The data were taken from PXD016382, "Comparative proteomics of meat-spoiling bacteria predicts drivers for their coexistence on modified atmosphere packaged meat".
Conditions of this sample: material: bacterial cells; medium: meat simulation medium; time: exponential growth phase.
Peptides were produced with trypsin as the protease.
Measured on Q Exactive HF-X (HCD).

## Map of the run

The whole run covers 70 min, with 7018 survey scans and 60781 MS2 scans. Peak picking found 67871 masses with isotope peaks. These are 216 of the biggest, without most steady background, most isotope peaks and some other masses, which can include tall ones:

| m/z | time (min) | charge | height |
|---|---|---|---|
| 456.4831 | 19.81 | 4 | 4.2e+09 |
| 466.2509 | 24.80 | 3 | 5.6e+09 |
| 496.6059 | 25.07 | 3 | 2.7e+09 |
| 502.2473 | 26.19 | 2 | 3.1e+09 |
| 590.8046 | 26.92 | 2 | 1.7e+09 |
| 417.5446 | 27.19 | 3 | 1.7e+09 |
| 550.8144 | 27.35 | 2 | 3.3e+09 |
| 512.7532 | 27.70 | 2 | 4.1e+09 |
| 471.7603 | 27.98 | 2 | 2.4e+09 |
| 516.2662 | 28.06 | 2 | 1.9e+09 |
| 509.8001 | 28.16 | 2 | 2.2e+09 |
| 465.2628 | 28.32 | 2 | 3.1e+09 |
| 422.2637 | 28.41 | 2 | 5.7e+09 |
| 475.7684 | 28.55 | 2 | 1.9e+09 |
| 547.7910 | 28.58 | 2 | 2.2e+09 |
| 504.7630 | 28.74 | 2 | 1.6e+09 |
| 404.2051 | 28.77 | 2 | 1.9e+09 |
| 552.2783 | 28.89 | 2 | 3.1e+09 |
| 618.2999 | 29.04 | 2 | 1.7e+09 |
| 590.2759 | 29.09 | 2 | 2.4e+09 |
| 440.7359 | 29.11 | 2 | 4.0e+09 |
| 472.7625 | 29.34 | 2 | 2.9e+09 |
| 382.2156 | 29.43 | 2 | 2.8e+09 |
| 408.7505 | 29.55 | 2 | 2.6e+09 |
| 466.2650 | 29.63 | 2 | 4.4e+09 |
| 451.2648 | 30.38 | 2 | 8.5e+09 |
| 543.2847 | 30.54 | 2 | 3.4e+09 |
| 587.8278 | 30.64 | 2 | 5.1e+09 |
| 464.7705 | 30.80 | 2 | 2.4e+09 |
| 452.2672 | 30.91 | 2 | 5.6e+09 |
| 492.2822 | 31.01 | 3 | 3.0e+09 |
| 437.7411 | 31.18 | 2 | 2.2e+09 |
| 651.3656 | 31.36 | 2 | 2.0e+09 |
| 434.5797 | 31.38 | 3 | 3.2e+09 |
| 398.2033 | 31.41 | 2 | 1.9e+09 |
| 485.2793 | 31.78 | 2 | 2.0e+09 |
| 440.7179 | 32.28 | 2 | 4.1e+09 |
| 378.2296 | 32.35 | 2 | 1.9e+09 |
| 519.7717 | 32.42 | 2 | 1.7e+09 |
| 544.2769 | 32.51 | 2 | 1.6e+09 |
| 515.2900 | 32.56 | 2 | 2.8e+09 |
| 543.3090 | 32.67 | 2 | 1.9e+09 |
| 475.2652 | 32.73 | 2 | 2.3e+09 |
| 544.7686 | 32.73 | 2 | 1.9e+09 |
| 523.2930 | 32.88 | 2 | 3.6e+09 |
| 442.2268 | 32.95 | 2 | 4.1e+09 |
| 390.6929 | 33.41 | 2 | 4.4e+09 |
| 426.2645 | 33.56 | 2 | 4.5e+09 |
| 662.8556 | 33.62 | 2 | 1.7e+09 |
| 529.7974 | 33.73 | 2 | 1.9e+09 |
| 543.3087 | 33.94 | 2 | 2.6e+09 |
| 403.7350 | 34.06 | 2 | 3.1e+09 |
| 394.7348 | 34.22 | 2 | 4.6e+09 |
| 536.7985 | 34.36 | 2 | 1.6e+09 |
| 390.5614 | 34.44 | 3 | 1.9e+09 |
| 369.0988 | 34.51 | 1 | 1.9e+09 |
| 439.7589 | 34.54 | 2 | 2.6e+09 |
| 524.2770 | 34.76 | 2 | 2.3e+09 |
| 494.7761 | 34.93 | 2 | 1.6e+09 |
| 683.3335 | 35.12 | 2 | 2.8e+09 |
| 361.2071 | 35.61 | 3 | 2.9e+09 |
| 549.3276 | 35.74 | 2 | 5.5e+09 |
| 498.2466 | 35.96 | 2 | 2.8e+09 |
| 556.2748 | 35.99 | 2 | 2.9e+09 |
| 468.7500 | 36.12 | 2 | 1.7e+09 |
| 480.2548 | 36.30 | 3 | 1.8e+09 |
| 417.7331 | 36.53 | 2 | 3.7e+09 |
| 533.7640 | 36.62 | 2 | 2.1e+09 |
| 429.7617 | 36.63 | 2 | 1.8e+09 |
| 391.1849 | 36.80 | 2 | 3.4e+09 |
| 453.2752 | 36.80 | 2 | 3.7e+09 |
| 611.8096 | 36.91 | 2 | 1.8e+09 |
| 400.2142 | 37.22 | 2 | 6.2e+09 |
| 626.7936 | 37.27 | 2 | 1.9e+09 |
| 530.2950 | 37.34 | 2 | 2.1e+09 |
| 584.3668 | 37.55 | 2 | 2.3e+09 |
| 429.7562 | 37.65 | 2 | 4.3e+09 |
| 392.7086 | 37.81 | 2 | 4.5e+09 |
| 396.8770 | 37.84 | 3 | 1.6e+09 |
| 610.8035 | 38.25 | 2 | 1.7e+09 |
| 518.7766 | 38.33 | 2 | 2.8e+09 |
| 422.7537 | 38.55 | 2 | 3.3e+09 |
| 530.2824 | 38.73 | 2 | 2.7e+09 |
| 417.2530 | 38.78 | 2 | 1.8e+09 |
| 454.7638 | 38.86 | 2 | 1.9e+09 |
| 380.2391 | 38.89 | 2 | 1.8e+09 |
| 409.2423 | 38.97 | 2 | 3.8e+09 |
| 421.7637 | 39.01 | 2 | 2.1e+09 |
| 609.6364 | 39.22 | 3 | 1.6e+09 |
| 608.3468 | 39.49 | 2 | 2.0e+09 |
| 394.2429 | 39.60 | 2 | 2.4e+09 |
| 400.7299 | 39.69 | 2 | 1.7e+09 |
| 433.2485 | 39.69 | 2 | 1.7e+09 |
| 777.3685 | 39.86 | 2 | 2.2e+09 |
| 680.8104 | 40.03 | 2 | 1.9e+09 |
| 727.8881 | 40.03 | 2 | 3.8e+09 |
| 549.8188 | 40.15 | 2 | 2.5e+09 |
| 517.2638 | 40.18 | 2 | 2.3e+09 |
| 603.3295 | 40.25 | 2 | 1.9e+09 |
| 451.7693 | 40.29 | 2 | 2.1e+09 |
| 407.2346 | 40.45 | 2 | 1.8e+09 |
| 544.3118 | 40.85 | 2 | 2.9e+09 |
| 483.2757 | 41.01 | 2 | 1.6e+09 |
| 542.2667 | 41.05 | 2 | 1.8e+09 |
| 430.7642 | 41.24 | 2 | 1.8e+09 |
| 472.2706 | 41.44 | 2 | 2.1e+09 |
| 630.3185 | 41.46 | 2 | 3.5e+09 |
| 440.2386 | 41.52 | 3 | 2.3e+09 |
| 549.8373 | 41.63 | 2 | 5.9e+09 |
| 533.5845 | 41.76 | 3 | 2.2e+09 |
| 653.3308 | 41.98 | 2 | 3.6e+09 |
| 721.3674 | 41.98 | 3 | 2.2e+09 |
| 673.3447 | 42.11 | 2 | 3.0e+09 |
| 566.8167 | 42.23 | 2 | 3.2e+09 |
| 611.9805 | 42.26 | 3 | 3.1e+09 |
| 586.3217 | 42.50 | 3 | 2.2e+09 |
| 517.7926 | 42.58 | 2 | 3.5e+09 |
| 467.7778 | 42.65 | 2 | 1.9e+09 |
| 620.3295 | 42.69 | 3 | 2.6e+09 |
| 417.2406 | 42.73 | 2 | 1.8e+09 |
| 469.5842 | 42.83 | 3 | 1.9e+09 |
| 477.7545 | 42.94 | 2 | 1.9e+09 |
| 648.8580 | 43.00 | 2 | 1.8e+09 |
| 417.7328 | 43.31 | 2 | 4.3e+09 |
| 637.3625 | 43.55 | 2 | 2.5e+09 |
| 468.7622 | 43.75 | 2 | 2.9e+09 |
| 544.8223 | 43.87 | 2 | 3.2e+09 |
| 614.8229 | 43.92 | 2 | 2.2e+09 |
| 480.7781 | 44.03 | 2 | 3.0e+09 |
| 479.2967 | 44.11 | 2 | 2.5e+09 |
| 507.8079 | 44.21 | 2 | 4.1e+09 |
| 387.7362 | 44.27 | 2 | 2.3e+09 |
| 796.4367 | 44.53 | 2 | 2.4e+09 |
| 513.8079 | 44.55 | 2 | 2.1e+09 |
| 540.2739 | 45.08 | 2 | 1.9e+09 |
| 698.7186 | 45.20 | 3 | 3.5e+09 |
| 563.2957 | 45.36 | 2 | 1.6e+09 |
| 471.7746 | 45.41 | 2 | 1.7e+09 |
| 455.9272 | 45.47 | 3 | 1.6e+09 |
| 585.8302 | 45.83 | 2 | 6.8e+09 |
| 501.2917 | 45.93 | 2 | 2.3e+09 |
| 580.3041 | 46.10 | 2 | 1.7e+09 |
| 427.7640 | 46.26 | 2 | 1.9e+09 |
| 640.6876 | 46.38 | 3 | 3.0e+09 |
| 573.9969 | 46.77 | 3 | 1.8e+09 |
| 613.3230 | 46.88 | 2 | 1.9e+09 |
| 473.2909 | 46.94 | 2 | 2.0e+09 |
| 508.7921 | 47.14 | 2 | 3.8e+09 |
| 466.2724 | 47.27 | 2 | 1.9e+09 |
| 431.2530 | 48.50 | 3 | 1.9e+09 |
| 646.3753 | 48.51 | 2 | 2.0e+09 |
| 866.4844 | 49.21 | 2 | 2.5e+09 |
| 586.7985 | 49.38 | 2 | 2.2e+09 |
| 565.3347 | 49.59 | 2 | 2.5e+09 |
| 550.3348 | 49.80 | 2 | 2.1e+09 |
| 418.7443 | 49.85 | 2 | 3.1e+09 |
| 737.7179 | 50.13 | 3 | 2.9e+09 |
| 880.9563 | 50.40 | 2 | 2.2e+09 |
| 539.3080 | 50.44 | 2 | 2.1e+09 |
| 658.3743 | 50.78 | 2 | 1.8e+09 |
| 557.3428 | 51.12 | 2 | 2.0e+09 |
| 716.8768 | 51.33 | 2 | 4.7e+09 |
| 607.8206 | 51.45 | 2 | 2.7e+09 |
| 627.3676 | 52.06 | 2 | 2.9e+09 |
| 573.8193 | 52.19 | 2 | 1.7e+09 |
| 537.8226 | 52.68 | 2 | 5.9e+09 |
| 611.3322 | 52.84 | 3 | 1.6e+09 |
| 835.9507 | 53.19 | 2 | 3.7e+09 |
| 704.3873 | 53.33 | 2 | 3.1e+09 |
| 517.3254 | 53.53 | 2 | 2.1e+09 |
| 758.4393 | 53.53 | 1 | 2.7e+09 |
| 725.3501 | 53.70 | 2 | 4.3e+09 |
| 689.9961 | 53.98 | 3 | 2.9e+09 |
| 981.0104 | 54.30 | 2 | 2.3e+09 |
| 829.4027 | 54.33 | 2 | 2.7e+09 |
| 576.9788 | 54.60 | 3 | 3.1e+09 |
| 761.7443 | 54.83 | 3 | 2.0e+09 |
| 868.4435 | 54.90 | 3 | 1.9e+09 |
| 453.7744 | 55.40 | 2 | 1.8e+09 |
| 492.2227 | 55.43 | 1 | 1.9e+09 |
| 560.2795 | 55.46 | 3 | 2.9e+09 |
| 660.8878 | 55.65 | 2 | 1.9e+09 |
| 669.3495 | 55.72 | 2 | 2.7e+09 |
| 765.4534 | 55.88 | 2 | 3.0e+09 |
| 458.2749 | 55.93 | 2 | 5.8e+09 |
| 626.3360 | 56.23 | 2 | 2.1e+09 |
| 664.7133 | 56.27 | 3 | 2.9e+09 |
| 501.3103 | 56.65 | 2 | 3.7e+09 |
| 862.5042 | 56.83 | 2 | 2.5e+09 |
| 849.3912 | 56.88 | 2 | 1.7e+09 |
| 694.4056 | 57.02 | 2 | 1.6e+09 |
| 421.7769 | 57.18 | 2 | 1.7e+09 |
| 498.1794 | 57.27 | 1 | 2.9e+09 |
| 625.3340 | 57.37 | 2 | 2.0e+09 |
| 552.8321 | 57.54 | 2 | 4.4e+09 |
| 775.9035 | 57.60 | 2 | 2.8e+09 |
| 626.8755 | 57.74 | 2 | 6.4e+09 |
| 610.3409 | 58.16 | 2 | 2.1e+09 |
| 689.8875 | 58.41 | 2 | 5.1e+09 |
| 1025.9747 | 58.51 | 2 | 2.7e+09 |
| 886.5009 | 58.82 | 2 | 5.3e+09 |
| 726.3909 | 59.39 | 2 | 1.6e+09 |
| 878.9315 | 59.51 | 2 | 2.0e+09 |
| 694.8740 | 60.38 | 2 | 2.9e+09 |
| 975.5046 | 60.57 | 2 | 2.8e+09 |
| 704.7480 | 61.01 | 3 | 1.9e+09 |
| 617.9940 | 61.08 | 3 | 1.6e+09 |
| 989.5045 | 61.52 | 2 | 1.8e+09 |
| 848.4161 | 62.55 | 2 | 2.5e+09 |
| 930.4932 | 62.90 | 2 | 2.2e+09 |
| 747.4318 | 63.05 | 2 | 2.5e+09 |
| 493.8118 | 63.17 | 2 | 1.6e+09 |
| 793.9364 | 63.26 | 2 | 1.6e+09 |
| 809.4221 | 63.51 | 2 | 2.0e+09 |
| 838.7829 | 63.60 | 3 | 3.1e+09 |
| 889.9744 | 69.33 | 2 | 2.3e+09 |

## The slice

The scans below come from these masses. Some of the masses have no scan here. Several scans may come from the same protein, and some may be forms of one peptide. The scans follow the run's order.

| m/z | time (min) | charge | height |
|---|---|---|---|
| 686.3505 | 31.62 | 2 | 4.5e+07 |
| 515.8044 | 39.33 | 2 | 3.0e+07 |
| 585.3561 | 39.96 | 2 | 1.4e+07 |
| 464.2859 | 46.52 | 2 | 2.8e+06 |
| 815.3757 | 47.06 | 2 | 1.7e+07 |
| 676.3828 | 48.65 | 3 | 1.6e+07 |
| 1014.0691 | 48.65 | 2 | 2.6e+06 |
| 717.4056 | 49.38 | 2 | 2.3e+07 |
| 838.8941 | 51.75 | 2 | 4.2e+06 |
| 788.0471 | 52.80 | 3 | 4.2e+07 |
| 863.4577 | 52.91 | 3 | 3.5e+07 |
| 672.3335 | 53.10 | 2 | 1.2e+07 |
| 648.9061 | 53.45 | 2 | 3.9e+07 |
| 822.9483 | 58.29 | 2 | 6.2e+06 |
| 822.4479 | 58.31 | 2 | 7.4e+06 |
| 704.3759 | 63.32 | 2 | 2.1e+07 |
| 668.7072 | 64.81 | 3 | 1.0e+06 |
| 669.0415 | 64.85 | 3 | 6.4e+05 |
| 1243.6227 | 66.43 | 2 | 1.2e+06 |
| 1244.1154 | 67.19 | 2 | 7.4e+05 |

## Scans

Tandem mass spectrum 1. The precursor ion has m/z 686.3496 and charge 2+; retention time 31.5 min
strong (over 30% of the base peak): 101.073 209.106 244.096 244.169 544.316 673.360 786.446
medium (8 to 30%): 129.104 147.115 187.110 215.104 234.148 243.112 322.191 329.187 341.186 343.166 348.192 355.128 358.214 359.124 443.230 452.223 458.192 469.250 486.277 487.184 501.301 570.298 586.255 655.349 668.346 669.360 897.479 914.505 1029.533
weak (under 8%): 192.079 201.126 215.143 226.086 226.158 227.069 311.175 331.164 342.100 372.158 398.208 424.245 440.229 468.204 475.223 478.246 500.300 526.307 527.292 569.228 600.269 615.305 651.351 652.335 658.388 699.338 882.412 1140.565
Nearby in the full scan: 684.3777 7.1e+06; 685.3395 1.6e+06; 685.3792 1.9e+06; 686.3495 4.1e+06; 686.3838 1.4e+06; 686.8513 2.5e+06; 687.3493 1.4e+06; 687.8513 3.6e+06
Best match: VDQDQIEPVNSK
Chance of being right: 99%
Identified fragments: 544.316 (y5) | 673.360 (y6) | 786.446 (y7) | 244.096 (DQ internal) | 101.073 (Q immonium) | 1029.533 (y9) | 348.192 (y3) | 655.349 (y6-H2O) | 570.298 (y10-H2O^2+) | 343.166 (b3) | 215.104 (b2) | 458.192 (b4) | 234.148 (y2) | 129.104 (y1-H2O) | 914.505 (y8) | 897.479 (y8-NH3) | 359.124 (DQD internal) | 586.255 (b5) | 147.115 (y1) | 487.184 (DQDQ internal) | 187.110 (a2) | 527.292 (y5-NH3) | 311.175 (PVN internal) | 398.208 (PVNS internal) | 699.338 (b6) | 1140.565 (y10-NH3) | 331.164 (y3-NH3) | 569.228 (b5-NH3) | 372.158 (QDQ internal) | 526.307 (y5-H2O)

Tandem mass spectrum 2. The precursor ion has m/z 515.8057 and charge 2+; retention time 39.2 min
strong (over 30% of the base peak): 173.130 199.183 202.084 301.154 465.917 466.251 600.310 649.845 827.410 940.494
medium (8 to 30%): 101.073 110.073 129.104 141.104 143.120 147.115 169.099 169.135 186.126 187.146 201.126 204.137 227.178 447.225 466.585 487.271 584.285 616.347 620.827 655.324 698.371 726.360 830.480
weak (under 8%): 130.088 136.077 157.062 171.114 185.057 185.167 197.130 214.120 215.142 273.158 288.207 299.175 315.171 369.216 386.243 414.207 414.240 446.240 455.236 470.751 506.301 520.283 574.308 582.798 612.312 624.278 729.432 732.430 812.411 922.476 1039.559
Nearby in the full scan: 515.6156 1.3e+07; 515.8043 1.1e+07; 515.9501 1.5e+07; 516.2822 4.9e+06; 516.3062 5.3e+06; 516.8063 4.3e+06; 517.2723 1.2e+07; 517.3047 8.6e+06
Best match: TVTLGLNNAK
Chance of being right: 90%
Identified fragments: 173.130 (a2) | 830.480 (y8) | 616.347 (y6) | 201.126 (b2) | 129.104 (y1-H2O) | 147.115 (y1) | 315.171 (y3-NH3) | 446.240 (y4) | 130.088 (y1-NH3) | 729.432 (y7)

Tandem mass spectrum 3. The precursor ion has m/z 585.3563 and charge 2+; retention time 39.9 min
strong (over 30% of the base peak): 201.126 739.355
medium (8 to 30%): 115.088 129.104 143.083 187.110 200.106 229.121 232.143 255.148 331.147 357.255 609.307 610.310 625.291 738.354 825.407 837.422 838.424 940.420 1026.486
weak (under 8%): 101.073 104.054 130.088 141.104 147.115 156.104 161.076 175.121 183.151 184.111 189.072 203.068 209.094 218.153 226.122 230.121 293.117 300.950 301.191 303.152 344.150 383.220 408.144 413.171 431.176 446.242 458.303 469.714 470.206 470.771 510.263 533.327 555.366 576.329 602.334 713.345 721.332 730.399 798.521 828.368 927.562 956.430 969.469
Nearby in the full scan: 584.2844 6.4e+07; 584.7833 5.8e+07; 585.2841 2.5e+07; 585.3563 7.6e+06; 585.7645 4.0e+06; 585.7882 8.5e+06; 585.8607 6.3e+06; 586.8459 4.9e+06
Best match: NKENLLTPLK
Chance of being right: 85%
Identified fragments: 129.104 (y1-H2O) | 357.255 (y3) | 147.115 (y1) | 927.562 (y8) | 226.122 (b2-NH3) | 458.303 (y4) | 130.088 (y1-NH3) | 798.521 (y7)

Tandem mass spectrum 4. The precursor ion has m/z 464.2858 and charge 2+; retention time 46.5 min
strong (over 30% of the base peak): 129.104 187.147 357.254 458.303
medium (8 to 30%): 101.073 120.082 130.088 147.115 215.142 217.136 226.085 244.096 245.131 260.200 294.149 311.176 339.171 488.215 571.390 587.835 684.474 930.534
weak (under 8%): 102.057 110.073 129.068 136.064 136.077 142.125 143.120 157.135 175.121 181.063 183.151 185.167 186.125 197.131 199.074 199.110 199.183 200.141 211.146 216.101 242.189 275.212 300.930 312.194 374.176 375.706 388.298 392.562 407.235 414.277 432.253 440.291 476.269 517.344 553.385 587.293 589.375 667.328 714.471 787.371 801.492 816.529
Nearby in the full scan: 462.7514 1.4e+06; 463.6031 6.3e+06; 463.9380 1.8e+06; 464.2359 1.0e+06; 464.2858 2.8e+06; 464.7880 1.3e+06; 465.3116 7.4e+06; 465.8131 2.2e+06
Compared with scan 3, this peptide measures about 242.14 Da lighter. Shared peaks include scan 3's y1, y3 and y4.
Best match: ENLLTPLK
Chance of being right: 99%
Identified fragments: 357.254 (y3) | 458.303 (y4) | 129.104 (y1-H2O) | 147.115 (y1) | 571.390 (y5) | 244.096 (b2) | 339.171 (b3-H2O) | 130.088 (y1-NH3) | 226.085 (b2-H2O) | 684.474 (y6) | 260.200 (y2) | 102.057 (a1) | 216.101 (a2) | 242.189 (y2-H2O) | 440.291 (y4-H2O)
Further peaks fit a co-eluting peptide: TLPFENVAEIKK (3+, m/z 463.60): 215.142 (b2) | 275.212 (y2) | 312.194 (b3) | 388.298 (y3) | 517.344 (y4) | 801.492 (y7) | 930.534 (y8)

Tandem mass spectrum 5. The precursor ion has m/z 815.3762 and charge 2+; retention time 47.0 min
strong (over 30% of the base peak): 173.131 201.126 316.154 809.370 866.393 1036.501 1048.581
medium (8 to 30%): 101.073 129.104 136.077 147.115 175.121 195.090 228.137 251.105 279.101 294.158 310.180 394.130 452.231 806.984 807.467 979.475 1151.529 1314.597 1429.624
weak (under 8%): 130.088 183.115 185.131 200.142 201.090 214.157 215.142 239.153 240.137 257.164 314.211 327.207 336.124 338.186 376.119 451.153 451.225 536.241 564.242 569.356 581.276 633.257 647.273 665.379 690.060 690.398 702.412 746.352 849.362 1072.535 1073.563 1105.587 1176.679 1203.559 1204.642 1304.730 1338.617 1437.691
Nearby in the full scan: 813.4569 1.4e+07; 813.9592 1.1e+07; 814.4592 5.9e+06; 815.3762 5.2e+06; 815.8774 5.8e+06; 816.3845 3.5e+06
Best match: TVDYDGLGPMENYR
Chance of being right: 99%
Identified fragments: 173.131 (a2) | 866.393 (y7) | 316.154 (b3) | 1036.501 (y9) | 201.126 (b2) | 809.370 (y6) | 1151.529 (y10) | 228.137 (GLG internal) | 1429.624 (y12) | 251.105 (DY-CO internal) | 979.475 (y8) | 136.077 (Y immonium) | 452.231 (y3) | 394.130 (DYD internal) | 279.101 (DY internal) | 175.121 (y1) | 1314.597 (y11) | 451.153 (DYDG internal) | 581.276 (y4) | 338.186 (y2) | 633.257 (b6-H2O) | 336.124 (YDG internal) | 849.362 (y7-NH3) | 746.352 (b7-H2O) | 183.115 (b2-H2O)

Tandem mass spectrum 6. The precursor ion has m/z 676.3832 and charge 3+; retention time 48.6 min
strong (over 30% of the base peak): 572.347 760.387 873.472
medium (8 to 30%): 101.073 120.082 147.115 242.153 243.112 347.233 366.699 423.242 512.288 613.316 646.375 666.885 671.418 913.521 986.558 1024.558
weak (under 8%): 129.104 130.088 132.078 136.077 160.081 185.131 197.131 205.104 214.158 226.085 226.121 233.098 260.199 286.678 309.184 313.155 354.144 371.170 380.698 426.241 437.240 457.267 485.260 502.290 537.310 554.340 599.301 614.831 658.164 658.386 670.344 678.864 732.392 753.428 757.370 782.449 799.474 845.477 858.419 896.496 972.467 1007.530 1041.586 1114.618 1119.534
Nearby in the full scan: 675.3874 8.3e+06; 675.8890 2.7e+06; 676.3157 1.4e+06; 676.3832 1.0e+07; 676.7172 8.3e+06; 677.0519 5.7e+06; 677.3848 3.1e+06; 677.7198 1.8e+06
Best match: LAYHQFIIQNQVPQSLK
Chance of being right: 99%
Identified fragments: 572.347 (y5) | 873.472 (b7) | 760.387 (b6) | 671.418 (y6) | 913.521 (y8) | 986.558 (b8) | 101.073 (Q immonium) | 243.112 (QN internal) | 347.233 (y3) | 242.153 (IQ internal) | 613.316 (b5) | 120.082 (F immonium) | 1024.558 (y9-NH3) | 147.115 (y1) | 512.288 (y9-H2O^2+) | 1041.586 (y9) | 313.155 (PQS internal) | 799.474 (y7) | 1114.618 (b9) | 226.121 (PQ internal) | 845.477 (a7) | 678.864 (b11^2+) | 437.240 (b7^2+) | 782.449 (y7-NH3) | 129.104 (y1-H2O) | 136.077 (Y immonium) | 380.698 (b6^2+) | 426.241 (PQSL internal) | 286.678 (y5^2+) | 485.260 (b4) | 260.199 (y2) | 896.496 (y8-NH3) | 554.340 (y5-H2O) | 371.170 (QNQ internal) | 214.158 (IQ-CO internal) | 732.392 (a6) | 614.831 (b10^2+) | 130.088 (y1-NH3) | 457.267 (y8^2+) | 197.131 (VP internal) | 185.131 (b2)
Further peaks fit a co-eluting peptide: MTFNTSAYFNR (2+, m/z 676.32): 233.098 (b2) | 599.301 (y4) | 757.370 (y6) | 858.419 (y7) | 972.467 (y8) | 1119.534 (y9)

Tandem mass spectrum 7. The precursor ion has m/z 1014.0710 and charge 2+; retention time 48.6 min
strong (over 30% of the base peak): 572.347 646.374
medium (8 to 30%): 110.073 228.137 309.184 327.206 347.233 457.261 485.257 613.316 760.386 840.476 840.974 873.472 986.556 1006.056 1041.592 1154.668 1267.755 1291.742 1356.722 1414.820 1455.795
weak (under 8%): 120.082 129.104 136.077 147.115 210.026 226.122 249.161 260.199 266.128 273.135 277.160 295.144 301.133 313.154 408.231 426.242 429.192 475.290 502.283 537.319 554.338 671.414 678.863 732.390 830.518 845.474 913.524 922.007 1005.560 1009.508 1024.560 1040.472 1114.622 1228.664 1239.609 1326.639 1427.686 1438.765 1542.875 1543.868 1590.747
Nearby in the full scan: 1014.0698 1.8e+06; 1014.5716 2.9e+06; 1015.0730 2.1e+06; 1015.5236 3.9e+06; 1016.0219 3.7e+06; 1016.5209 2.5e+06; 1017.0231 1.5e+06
The same neutral mass as scan 6, at another charge and at about the same time. Shared peaks include that scan's y1, y2, y3, y5, y6, y8, y8^2+ and y9.
Best match: LAYHQFIIQNQVPQSLK
Chance of being right: 99%
Identified fragments: 572.347 (y5) | 1455.795 (b12) | 613.316 (b5) | 873.472 (b7) | 760.386 (b6) | 1154.668 (y10) | 485.257 (b4) | 347.233 (y3) | 110.073 (H immonium) | 986.556 (b8) | 840.974 (y14^2+ isotope) | 1006.056 (p-NH3^2+ isotope) | 228.137 (QV internal) | 1414.820 (y12) | 840.476 (y14^2+) | 457.261 (y8^2+) | 1041.592 (y9) | 1356.722 (b11) | 1267.755 (y11) | 313.154 (PQS internal) | 1005.560 (p-NH3^2+) | 913.524 (y8) | 120.082 (F immonium) | 147.115 (y1) | 671.414 (y6) | 1543.868 (y13 isotope) | 266.128 (HQ internal) | 1114.622 (b9) | 129.104 (y1-H2O) | 1542.875 (y13) | 554.338 (y5-H2O) | 136.077 (Y immonium) | 226.122 (PQ internal) | 922.007 (y15^2+) | 426.242 (PQSL internal) | 260.199 (y2) | 301.133 (YH internal) | 295.144 (PQS-H2O internal) | 845.474 (a7) | 1024.560 (y9-NH3) | 1228.664 (b10) | 732.390 (a6) | 1438.765 (b12-NH3) | 429.192 (YHQ internal) | 678.863 (b11^2+) | 475.290 (y4)

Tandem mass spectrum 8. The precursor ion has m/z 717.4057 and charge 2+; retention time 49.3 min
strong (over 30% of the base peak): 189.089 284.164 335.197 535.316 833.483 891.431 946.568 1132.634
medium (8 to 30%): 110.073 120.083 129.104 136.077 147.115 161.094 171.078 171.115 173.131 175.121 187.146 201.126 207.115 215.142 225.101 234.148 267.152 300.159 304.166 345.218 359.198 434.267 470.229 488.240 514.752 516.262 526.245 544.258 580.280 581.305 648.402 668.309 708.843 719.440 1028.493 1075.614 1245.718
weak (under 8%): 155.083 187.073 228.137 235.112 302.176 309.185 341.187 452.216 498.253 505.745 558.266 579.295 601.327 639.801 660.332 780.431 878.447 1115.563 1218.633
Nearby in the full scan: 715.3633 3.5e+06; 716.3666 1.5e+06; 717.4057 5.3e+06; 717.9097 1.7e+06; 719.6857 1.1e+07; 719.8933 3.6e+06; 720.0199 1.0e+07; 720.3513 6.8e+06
Best match: TSLGEINALTVTSK
Chance of being right: 99%
Identified fragments: 1132.634 (y11) | 833.483 (y8) | 946.568 (y9) | 189.089 (b2) | 284.164 (b3-H2O) | 335.197 (y3) | 535.316 (y5) | 300.159 (LGE internal) | 187.146 (LT-CO internal) | 648.402 (y6) | 161.094 (a2) | 719.440 (y7) | 1075.614 (y10) | 434.267 (y4) | 470.229 (b5-H2O) | 234.148 (y2) | 173.131 (SL-CO internal) | 147.115 (y1) | 488.240 (b5) | 1245.718 (y12) | 171.115 (LG internal) | 215.142 (LT internal) | 171.078 (b2-H2O) | 201.126 (SL internal) | 359.198 (b4) | 129.104 (y1-H2O) | 187.073 (GE internal) | 228.137 (IN internal) | 302.176 (b3) | 341.187 (b4-H2O) | 601.327 (b6)

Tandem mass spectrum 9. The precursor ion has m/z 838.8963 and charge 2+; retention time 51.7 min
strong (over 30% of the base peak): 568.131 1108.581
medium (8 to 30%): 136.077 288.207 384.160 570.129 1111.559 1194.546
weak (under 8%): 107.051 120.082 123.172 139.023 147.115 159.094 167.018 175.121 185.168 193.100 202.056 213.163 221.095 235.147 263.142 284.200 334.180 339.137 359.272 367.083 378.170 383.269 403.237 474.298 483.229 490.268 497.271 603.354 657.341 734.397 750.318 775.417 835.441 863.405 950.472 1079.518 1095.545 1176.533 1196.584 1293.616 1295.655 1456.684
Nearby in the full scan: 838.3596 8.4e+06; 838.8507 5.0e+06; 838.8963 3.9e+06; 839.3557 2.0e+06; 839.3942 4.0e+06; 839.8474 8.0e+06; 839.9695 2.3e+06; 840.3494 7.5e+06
Best match: GYYVDEDTMISDIR
Chance of being right: 90%
Identified fragments: 136.077 (Y immonium) | 1194.546 (y10) | 384.160 (b3) | 288.207 (y2) | 1293.616 (y11) | 221.095 (b2) | 193.100 (a2) | 950.472 (y8) | 1079.518 (y9) | 835.441 (y7) | 490.268 (y4) | 603.354 (y5) | 734.397 (y6) | 175.121 (y1) | 378.170 (YVD internal) | 1456.684 (y12) | 1176.533 (y10-H2O) | 403.237 (y3) | 483.229 (b4)

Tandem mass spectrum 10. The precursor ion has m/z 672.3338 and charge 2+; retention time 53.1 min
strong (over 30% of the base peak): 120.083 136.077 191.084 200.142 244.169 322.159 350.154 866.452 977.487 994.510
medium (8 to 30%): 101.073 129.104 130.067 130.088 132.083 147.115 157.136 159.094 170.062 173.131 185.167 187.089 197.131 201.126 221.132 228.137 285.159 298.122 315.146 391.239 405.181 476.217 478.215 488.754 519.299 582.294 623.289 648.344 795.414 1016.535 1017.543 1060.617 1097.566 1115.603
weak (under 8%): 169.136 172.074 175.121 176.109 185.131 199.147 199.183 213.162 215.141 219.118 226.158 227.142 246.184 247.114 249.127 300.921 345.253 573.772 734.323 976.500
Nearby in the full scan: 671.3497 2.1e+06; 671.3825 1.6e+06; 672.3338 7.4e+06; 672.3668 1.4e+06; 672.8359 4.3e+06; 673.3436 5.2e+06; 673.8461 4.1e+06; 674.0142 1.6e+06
Best match: YWQAFEQFPK
Chance of being right: 99%
Identified fragments: 322.159 (a2) | 136.077 (Y immonium) | 350.154 (b2) | 866.452 (y7) | 994.510 (y8) | 244.169 (y2) | 977.487 (y8-NH3) | 120.083 (F immonium) | 795.414 (y6) | 101.073 (Q immonium) | 159.094 (W immonium) | 147.115 (y1) | 391.239 (y3) | 129.104 (y1-H2O) | 488.754 (y8-H2O^2+) | 478.215 (b3) | 648.344 (y5) | 519.299 (y4) | 405.181 (FEQ internal) | 476.217 (QAFE internal) | 130.088 (y1-NH3) | 976.500 (y8-H2O) | 226.158 (y2-H2O) | 227.142 (y2-NH3) | 219.118 (AF internal)

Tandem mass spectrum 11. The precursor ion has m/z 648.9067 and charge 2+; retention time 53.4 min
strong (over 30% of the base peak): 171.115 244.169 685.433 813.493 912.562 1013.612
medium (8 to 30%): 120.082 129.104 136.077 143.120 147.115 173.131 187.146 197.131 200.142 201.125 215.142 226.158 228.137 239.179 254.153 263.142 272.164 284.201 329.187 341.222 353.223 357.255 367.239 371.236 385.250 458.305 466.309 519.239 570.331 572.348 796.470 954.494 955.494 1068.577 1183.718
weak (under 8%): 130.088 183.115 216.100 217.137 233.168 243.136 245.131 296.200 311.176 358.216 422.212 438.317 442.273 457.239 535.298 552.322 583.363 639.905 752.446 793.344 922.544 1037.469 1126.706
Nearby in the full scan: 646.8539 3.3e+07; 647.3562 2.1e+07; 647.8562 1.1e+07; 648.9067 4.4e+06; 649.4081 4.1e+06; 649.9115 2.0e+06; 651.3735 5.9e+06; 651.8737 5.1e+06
Best match: IGLTVQLNTLPK
Chance of being right: 99%
Identified fragments: 244.169 (y2) | 813.493 (y7) | 1013.612 (y9) | 912.562 (y8) | 171.115 (b2) | 685.433 (y6) | 1183.718 (y11) | 200.142 (VQ-CO internal) | 215.142 (LT internal) | 367.239 (b4-H2O) | 272.164 (GLT internal) | 228.137 (VQ internal) | 284.201 (b3) | 572.348 (y5) | 254.153 (GLT-H2O internal) | 173.131 (TV-CO internal) | 796.470 (y7-NH3) | 129.104 (y1-H2O) | 147.115 (y1) | 385.250 (b4) | 357.255 (y3) | 329.187 (TVQ internal) | 226.158 (y2-H2O) | 201.125 (TV internal) | 371.236 (GLTV internal) | 143.120 (a2) | 466.309 (b5-H2O) | 197.131 (LT-H2O internal) | 341.222 (VQL internal) | 187.146 (LT-CO internal) | 458.305 (y4) | 183.115 (TV-H2O internal) | 922.544 (b9-H2O) | 311.176 (TVQ-H2O internal) | 583.363 (y11-H2O^2+) | 130.088 (y1-NH3) | 639.905 (p-H2O^2+) | 1126.706 (y10) | 216.100 (NT internal) | 442.273 (LTVQ internal)

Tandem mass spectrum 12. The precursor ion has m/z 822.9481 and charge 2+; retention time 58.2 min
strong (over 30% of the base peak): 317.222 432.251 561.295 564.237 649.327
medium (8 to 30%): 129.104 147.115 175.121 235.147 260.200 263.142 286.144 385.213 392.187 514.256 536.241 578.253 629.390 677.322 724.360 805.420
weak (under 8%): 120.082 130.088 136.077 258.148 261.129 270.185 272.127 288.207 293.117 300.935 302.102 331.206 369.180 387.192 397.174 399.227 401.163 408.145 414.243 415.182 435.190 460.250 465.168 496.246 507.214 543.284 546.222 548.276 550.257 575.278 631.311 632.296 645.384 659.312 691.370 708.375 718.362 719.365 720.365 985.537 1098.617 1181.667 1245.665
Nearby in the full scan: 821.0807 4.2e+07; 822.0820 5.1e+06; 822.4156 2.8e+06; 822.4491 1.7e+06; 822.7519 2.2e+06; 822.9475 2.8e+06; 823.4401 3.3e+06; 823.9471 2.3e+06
Best match: DGLLM(+15.99)LNNQPLMIR selected as M+1
Chance of being right: 40%
Identified fragments: 286.144 (b3) | 629.390 (y5) | 175.121 (y1) | 1098.617 (y9) | 985.537 (y8) | 399.227 (b4) | 288.207 (y2) | 258.148 (a3) | 1245.665 (y10) | 1181.667 (y10-CH4SO)

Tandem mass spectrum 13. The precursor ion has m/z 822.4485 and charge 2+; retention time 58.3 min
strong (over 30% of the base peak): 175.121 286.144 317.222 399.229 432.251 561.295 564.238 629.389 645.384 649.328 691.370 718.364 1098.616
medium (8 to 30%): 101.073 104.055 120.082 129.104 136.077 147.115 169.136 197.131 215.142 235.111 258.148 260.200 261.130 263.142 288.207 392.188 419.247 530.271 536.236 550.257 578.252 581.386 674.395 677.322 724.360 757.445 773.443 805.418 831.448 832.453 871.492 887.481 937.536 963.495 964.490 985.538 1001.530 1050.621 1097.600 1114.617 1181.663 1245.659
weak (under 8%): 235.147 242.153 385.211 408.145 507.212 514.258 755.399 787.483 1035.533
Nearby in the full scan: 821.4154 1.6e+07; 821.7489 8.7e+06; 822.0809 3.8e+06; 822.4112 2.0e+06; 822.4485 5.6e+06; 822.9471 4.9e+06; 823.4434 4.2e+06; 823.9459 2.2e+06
Best match: DGLLMLNNQPLM(+15.99)IR
Chance of being right: 85%
Other candidates: DGLLM(+15.99)LNNQPLMIR, 10%
The doubt is over which residue is modified.
Identified fragments under the best match: 286.144 (b3) | 645.384 (y5) | 399.229 (b4) | 175.121 (y1) | 1245.659 (y10) | 1001.530 (y8) | 1114.617 (y9) | 288.207 (y2) | 258.148 (a3) | 1181.663 (y10-CH4SO) | 530.271 (b5) | 887.481 (y7) | 937.536 (y8-CH4SO) | 581.386 (y5-CH4SO) | 1050.621 (y9-CH4SO) | 773.443 (y6) | 1097.600 (y9-NH3) | 101.073 (Q immonium) | 104.055 (M immonium)

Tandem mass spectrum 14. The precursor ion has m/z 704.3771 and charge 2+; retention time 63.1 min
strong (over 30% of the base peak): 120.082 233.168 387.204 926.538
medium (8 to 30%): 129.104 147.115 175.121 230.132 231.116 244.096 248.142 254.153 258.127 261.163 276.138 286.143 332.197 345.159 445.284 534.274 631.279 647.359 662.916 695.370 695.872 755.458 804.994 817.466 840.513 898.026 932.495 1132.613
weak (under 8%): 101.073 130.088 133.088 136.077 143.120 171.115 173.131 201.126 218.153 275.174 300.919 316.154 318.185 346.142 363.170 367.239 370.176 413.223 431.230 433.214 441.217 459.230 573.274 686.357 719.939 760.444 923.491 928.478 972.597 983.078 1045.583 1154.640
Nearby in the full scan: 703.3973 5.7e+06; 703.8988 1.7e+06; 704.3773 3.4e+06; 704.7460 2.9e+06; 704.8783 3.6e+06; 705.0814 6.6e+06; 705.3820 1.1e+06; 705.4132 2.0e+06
Best match: QFSLDGLLFPDR
Chance of being right: 99%
Identified fragments: 120.082 (F immonium) | 387.204 (y3) | 817.466 (y7) | 695.872 (p-H2O^2+ isotope) | 534.274 (y4) | 1132.613 (y10) | 248.142 (a2) | 175.121 (y1) | 932.495 (y8) | 647.359 (y5) | 695.370 (p-H2O^2+) | 276.138 (b2) | 258.127 (b2-H2O) | 286.143 (LDG internal) | 631.279 (b6-NH3) | 345.159 (b3-H2O) | 573.274 (b5-H2O) | 346.142 (b3-NH3) | 1045.583 (y9) | 143.120 (GL-CO internal) | 363.170 (b3) | 459.230 (b4-NH3) | 171.115 (GL internal) | 201.126 (SL internal) | 370.176 (y3-NH3) | 101.073 (a1) | 316.154 (SLD internal) | 760.444 (y6) | 173.131 (SL-CO internal)
Further peaks fit a co-eluting peptide: FLGDAVANPVRPFVAIIGGAK (3+, m/z 704.75): 147.115 (y1) | 218.153 (y2) | 261.163 (b2) | 275.174 (y3) | 318.185 (b3) | 332.197 (y4) | 433.214 (b4) | 445.284 (y5) | 972.597 (y10)

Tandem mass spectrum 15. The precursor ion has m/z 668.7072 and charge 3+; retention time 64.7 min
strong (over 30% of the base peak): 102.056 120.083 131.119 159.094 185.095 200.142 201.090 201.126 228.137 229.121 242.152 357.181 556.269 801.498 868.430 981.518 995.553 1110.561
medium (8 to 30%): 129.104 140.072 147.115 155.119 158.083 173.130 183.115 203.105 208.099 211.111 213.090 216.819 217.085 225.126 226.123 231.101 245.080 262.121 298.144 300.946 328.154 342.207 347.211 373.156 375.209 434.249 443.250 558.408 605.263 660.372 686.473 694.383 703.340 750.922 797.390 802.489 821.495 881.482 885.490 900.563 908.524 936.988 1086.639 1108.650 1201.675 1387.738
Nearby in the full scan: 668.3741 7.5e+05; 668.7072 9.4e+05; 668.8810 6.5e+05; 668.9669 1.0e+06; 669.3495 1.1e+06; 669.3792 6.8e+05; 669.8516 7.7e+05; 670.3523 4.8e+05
Best match: LQGGFIWDWVDQGLLKK selected as M+1
Chance of being right: 99%
Identified fragments: 120.083 (F immonium) | 159.094 (W immonium) | 801.498 (y7) | 242.152 (b2) | 881.482 (y15^2+) | 262.121 (GGF internal) | 147.115 (y1) | 1201.675 (y10) | 694.383 (y11^2+) | 686.473 (y6) | 225.126 (b2-NH3) | 129.104 (y1-H2O) | 1086.639 (y9) | 1387.738 (y11) | 900.563 (y8) | 375.209 (GGFI internal) | 936.988 (y16-NH3^2+) | 750.922 (y12^2+) | 558.408 (y5)

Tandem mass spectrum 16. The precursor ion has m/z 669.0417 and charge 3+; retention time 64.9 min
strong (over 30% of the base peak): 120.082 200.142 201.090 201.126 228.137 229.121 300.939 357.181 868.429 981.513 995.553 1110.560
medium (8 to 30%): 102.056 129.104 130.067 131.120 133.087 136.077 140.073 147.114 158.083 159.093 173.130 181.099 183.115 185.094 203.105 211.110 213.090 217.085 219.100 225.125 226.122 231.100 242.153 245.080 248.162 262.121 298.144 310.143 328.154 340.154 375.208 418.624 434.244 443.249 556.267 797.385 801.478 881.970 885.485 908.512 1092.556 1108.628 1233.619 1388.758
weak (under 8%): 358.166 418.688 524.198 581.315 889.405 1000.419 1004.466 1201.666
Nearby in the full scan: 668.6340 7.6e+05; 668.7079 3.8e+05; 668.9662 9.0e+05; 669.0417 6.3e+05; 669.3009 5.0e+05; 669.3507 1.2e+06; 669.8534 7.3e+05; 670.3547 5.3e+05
Best match: LQGGFIWDWVDQGLLKK selected as M+2
Chance of being right: 35%
Identified fragments: 120.082 (F immonium) | 159.093 (W immonium) | 129.104 (y1-H2O) | 242.153 (b2) | 147.114 (y1) | 801.478 (y7) | 225.125 (b2-NH3) | 1201.666 (y10)

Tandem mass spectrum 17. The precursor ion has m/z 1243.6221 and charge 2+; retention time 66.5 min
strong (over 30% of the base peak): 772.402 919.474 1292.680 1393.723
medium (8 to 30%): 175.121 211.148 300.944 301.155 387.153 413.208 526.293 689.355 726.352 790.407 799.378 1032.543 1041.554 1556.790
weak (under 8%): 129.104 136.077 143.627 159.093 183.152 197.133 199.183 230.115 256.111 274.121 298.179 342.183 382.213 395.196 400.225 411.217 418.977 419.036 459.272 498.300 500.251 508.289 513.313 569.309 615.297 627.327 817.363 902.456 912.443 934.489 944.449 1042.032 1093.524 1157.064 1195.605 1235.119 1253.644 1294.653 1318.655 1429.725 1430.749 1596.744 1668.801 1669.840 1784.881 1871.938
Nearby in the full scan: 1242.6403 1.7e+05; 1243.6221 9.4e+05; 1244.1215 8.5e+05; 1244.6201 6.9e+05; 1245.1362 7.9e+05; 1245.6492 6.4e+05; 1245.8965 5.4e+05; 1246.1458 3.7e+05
Best match: WSMPLSDLYTPYIFPSENGLR
Chance of being right: 99%
Identified fragments: 1292.680 (y11) | 772.402 (y7) | 919.474 (y8) | 1393.723 (y12) | 1556.790 (y13) | 413.208 (PLSD internal) | 1041.554 (y18^2+) | 526.293 (PLSDL internal) | 689.355 (PLSDLY internal) | 175.121 (y1) | 387.153 (b3-H2O) | 211.148 (PL internal) | 1871.938 (y16) | 274.121 (b2) | 298.179 (PLS internal) | 256.111 (b2-H2O) | 817.363 (b7) | 1784.881 (y15) | 1235.119 (p-NH3^2+) | 902.456 (y8-NH3) | 159.093 (W immonium) | 1093.524 (b9) | 183.152 (PL-CO internal) | 459.272 (y4) | 136.077 (Y immonium) | 615.297 (b5) | 912.443 (b8-H2O)

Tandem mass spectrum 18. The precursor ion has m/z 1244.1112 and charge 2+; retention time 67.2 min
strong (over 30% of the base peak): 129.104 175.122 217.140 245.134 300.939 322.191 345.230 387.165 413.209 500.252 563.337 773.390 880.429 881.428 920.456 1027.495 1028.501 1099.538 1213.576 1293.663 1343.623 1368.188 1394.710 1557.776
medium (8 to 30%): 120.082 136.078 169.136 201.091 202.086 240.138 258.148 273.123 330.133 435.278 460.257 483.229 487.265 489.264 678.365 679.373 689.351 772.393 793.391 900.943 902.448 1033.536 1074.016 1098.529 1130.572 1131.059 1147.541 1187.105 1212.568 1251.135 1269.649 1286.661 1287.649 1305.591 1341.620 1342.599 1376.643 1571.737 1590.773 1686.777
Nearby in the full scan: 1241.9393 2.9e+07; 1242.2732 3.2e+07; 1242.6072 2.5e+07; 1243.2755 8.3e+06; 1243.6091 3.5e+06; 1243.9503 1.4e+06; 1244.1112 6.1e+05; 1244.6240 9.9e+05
Relative to scan 17, the neutral mass is about 0.98 Da heavier. Shared peaks include that scan's y1. Moved by the same mass: that scan's y4 to 460.257, y7 to 773.390, y8 to 920.456, y11 to 1293.663, y12 to 1394.710.
Best match: WSMPLSDLYTPYIFPSEN(+0.98)GLR
Chance of being right: 90%
Identified fragments: 1293.663 (y11) | 773.390 (y7) | 175.122 (y1) | 920.456 (y8) | 345.230 (y3) | 413.209 (PLSD internal) | 1394.710 (y12) | 1557.776 (y13) | 689.351 (y12-NH3^2+) | 1033.536 (y9) | 460.257 (y4) | 902.448 (y8-H2O) | 120.082 (F immonium) | 136.078 (Y immonium)

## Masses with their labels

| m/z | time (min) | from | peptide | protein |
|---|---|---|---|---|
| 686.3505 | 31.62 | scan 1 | VDQDQIEPVNSK | beta-galactosidase (A0ABS7V254) |
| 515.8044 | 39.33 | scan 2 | TVTLGLNNAK | beta-galactosidase (A0ABS7V254) |
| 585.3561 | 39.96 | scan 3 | NKENLLTPLK | beta-galactosidase (A0ABS7V254) |
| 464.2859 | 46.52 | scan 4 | ENLLTPLK | beta-galactosidase (A0ABS7V254) |
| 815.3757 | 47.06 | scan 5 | TVDYDGLGPMENYR | beta-galactosidase (A0ABS7V254) |
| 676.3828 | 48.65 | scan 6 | LAYHQFIIQNQVPQSLK | beta-galactosidase (A0ABS7V254) |
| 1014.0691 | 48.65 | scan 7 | LAYHQFIIQNQVPQSLK | beta-galactosidase (A0ABS7V254) |
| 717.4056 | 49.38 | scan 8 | TSLGEINALTVTSK | beta-galactosidase (A0ABS7V254) |
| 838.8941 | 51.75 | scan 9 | GYYVDEDTMISDIR | beta-galactosidase (A0ABS7V254) |
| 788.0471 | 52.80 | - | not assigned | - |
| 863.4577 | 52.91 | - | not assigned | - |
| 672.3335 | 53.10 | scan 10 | YWQAFEQFPK | beta-galactosidase (A0ABS7V254) |
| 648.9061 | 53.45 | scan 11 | IGLTVQLNTLPK | beta-galactosidase (A0ABS7V254) |
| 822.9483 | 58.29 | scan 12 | DGLLM(+15.99)LNNQPLMIR selected as M+1 (only a guess) | beta-galactosidase (A0ABS7V254), if the peptide is right |
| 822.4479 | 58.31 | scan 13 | DGLLMLNNQPLM(+15.99)IR (site uncertain) | beta-galactosidase (A0ABS7V254) |
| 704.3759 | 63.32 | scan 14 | QFSLDGLLFPDR | beta-galactosidase (A0ABS7V254) |
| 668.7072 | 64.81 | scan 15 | LQGGFIWDWVDQGLLKK selected as M+1 | beta-galactosidase (A0ABS7V254) |
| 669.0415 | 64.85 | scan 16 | LQGGFIWDWVDQGLLKK selected as M+2 (only a guess) | beta-galactosidase (A0ABS7V254), if the peptide is right |
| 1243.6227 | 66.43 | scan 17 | WSMPLSDLYTPYIFPSENGLR | beta-galactosidase (A0ABS7V254) |
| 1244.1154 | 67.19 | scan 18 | WSMPLSDLYTPYIFPSEN(+0.98)GLR | beta-galactosidase (A0ABS7V254) |

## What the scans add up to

- Scans 1, 2, 3, 4, 5, 6, 7, 8, 9, 10, 11, 13, 14, 15, 17 and 18: 14 peptides of beta-galactosidase (KIJ07_03310, A0ABS7V254). These scans cover residues 335-348, 360-373, 502-513, 548-574, 596-607, 630-643, 715-741, 776-785, 888-913 and 924-944 of its 1032 residues. Scans 12 and 16 may belong here too.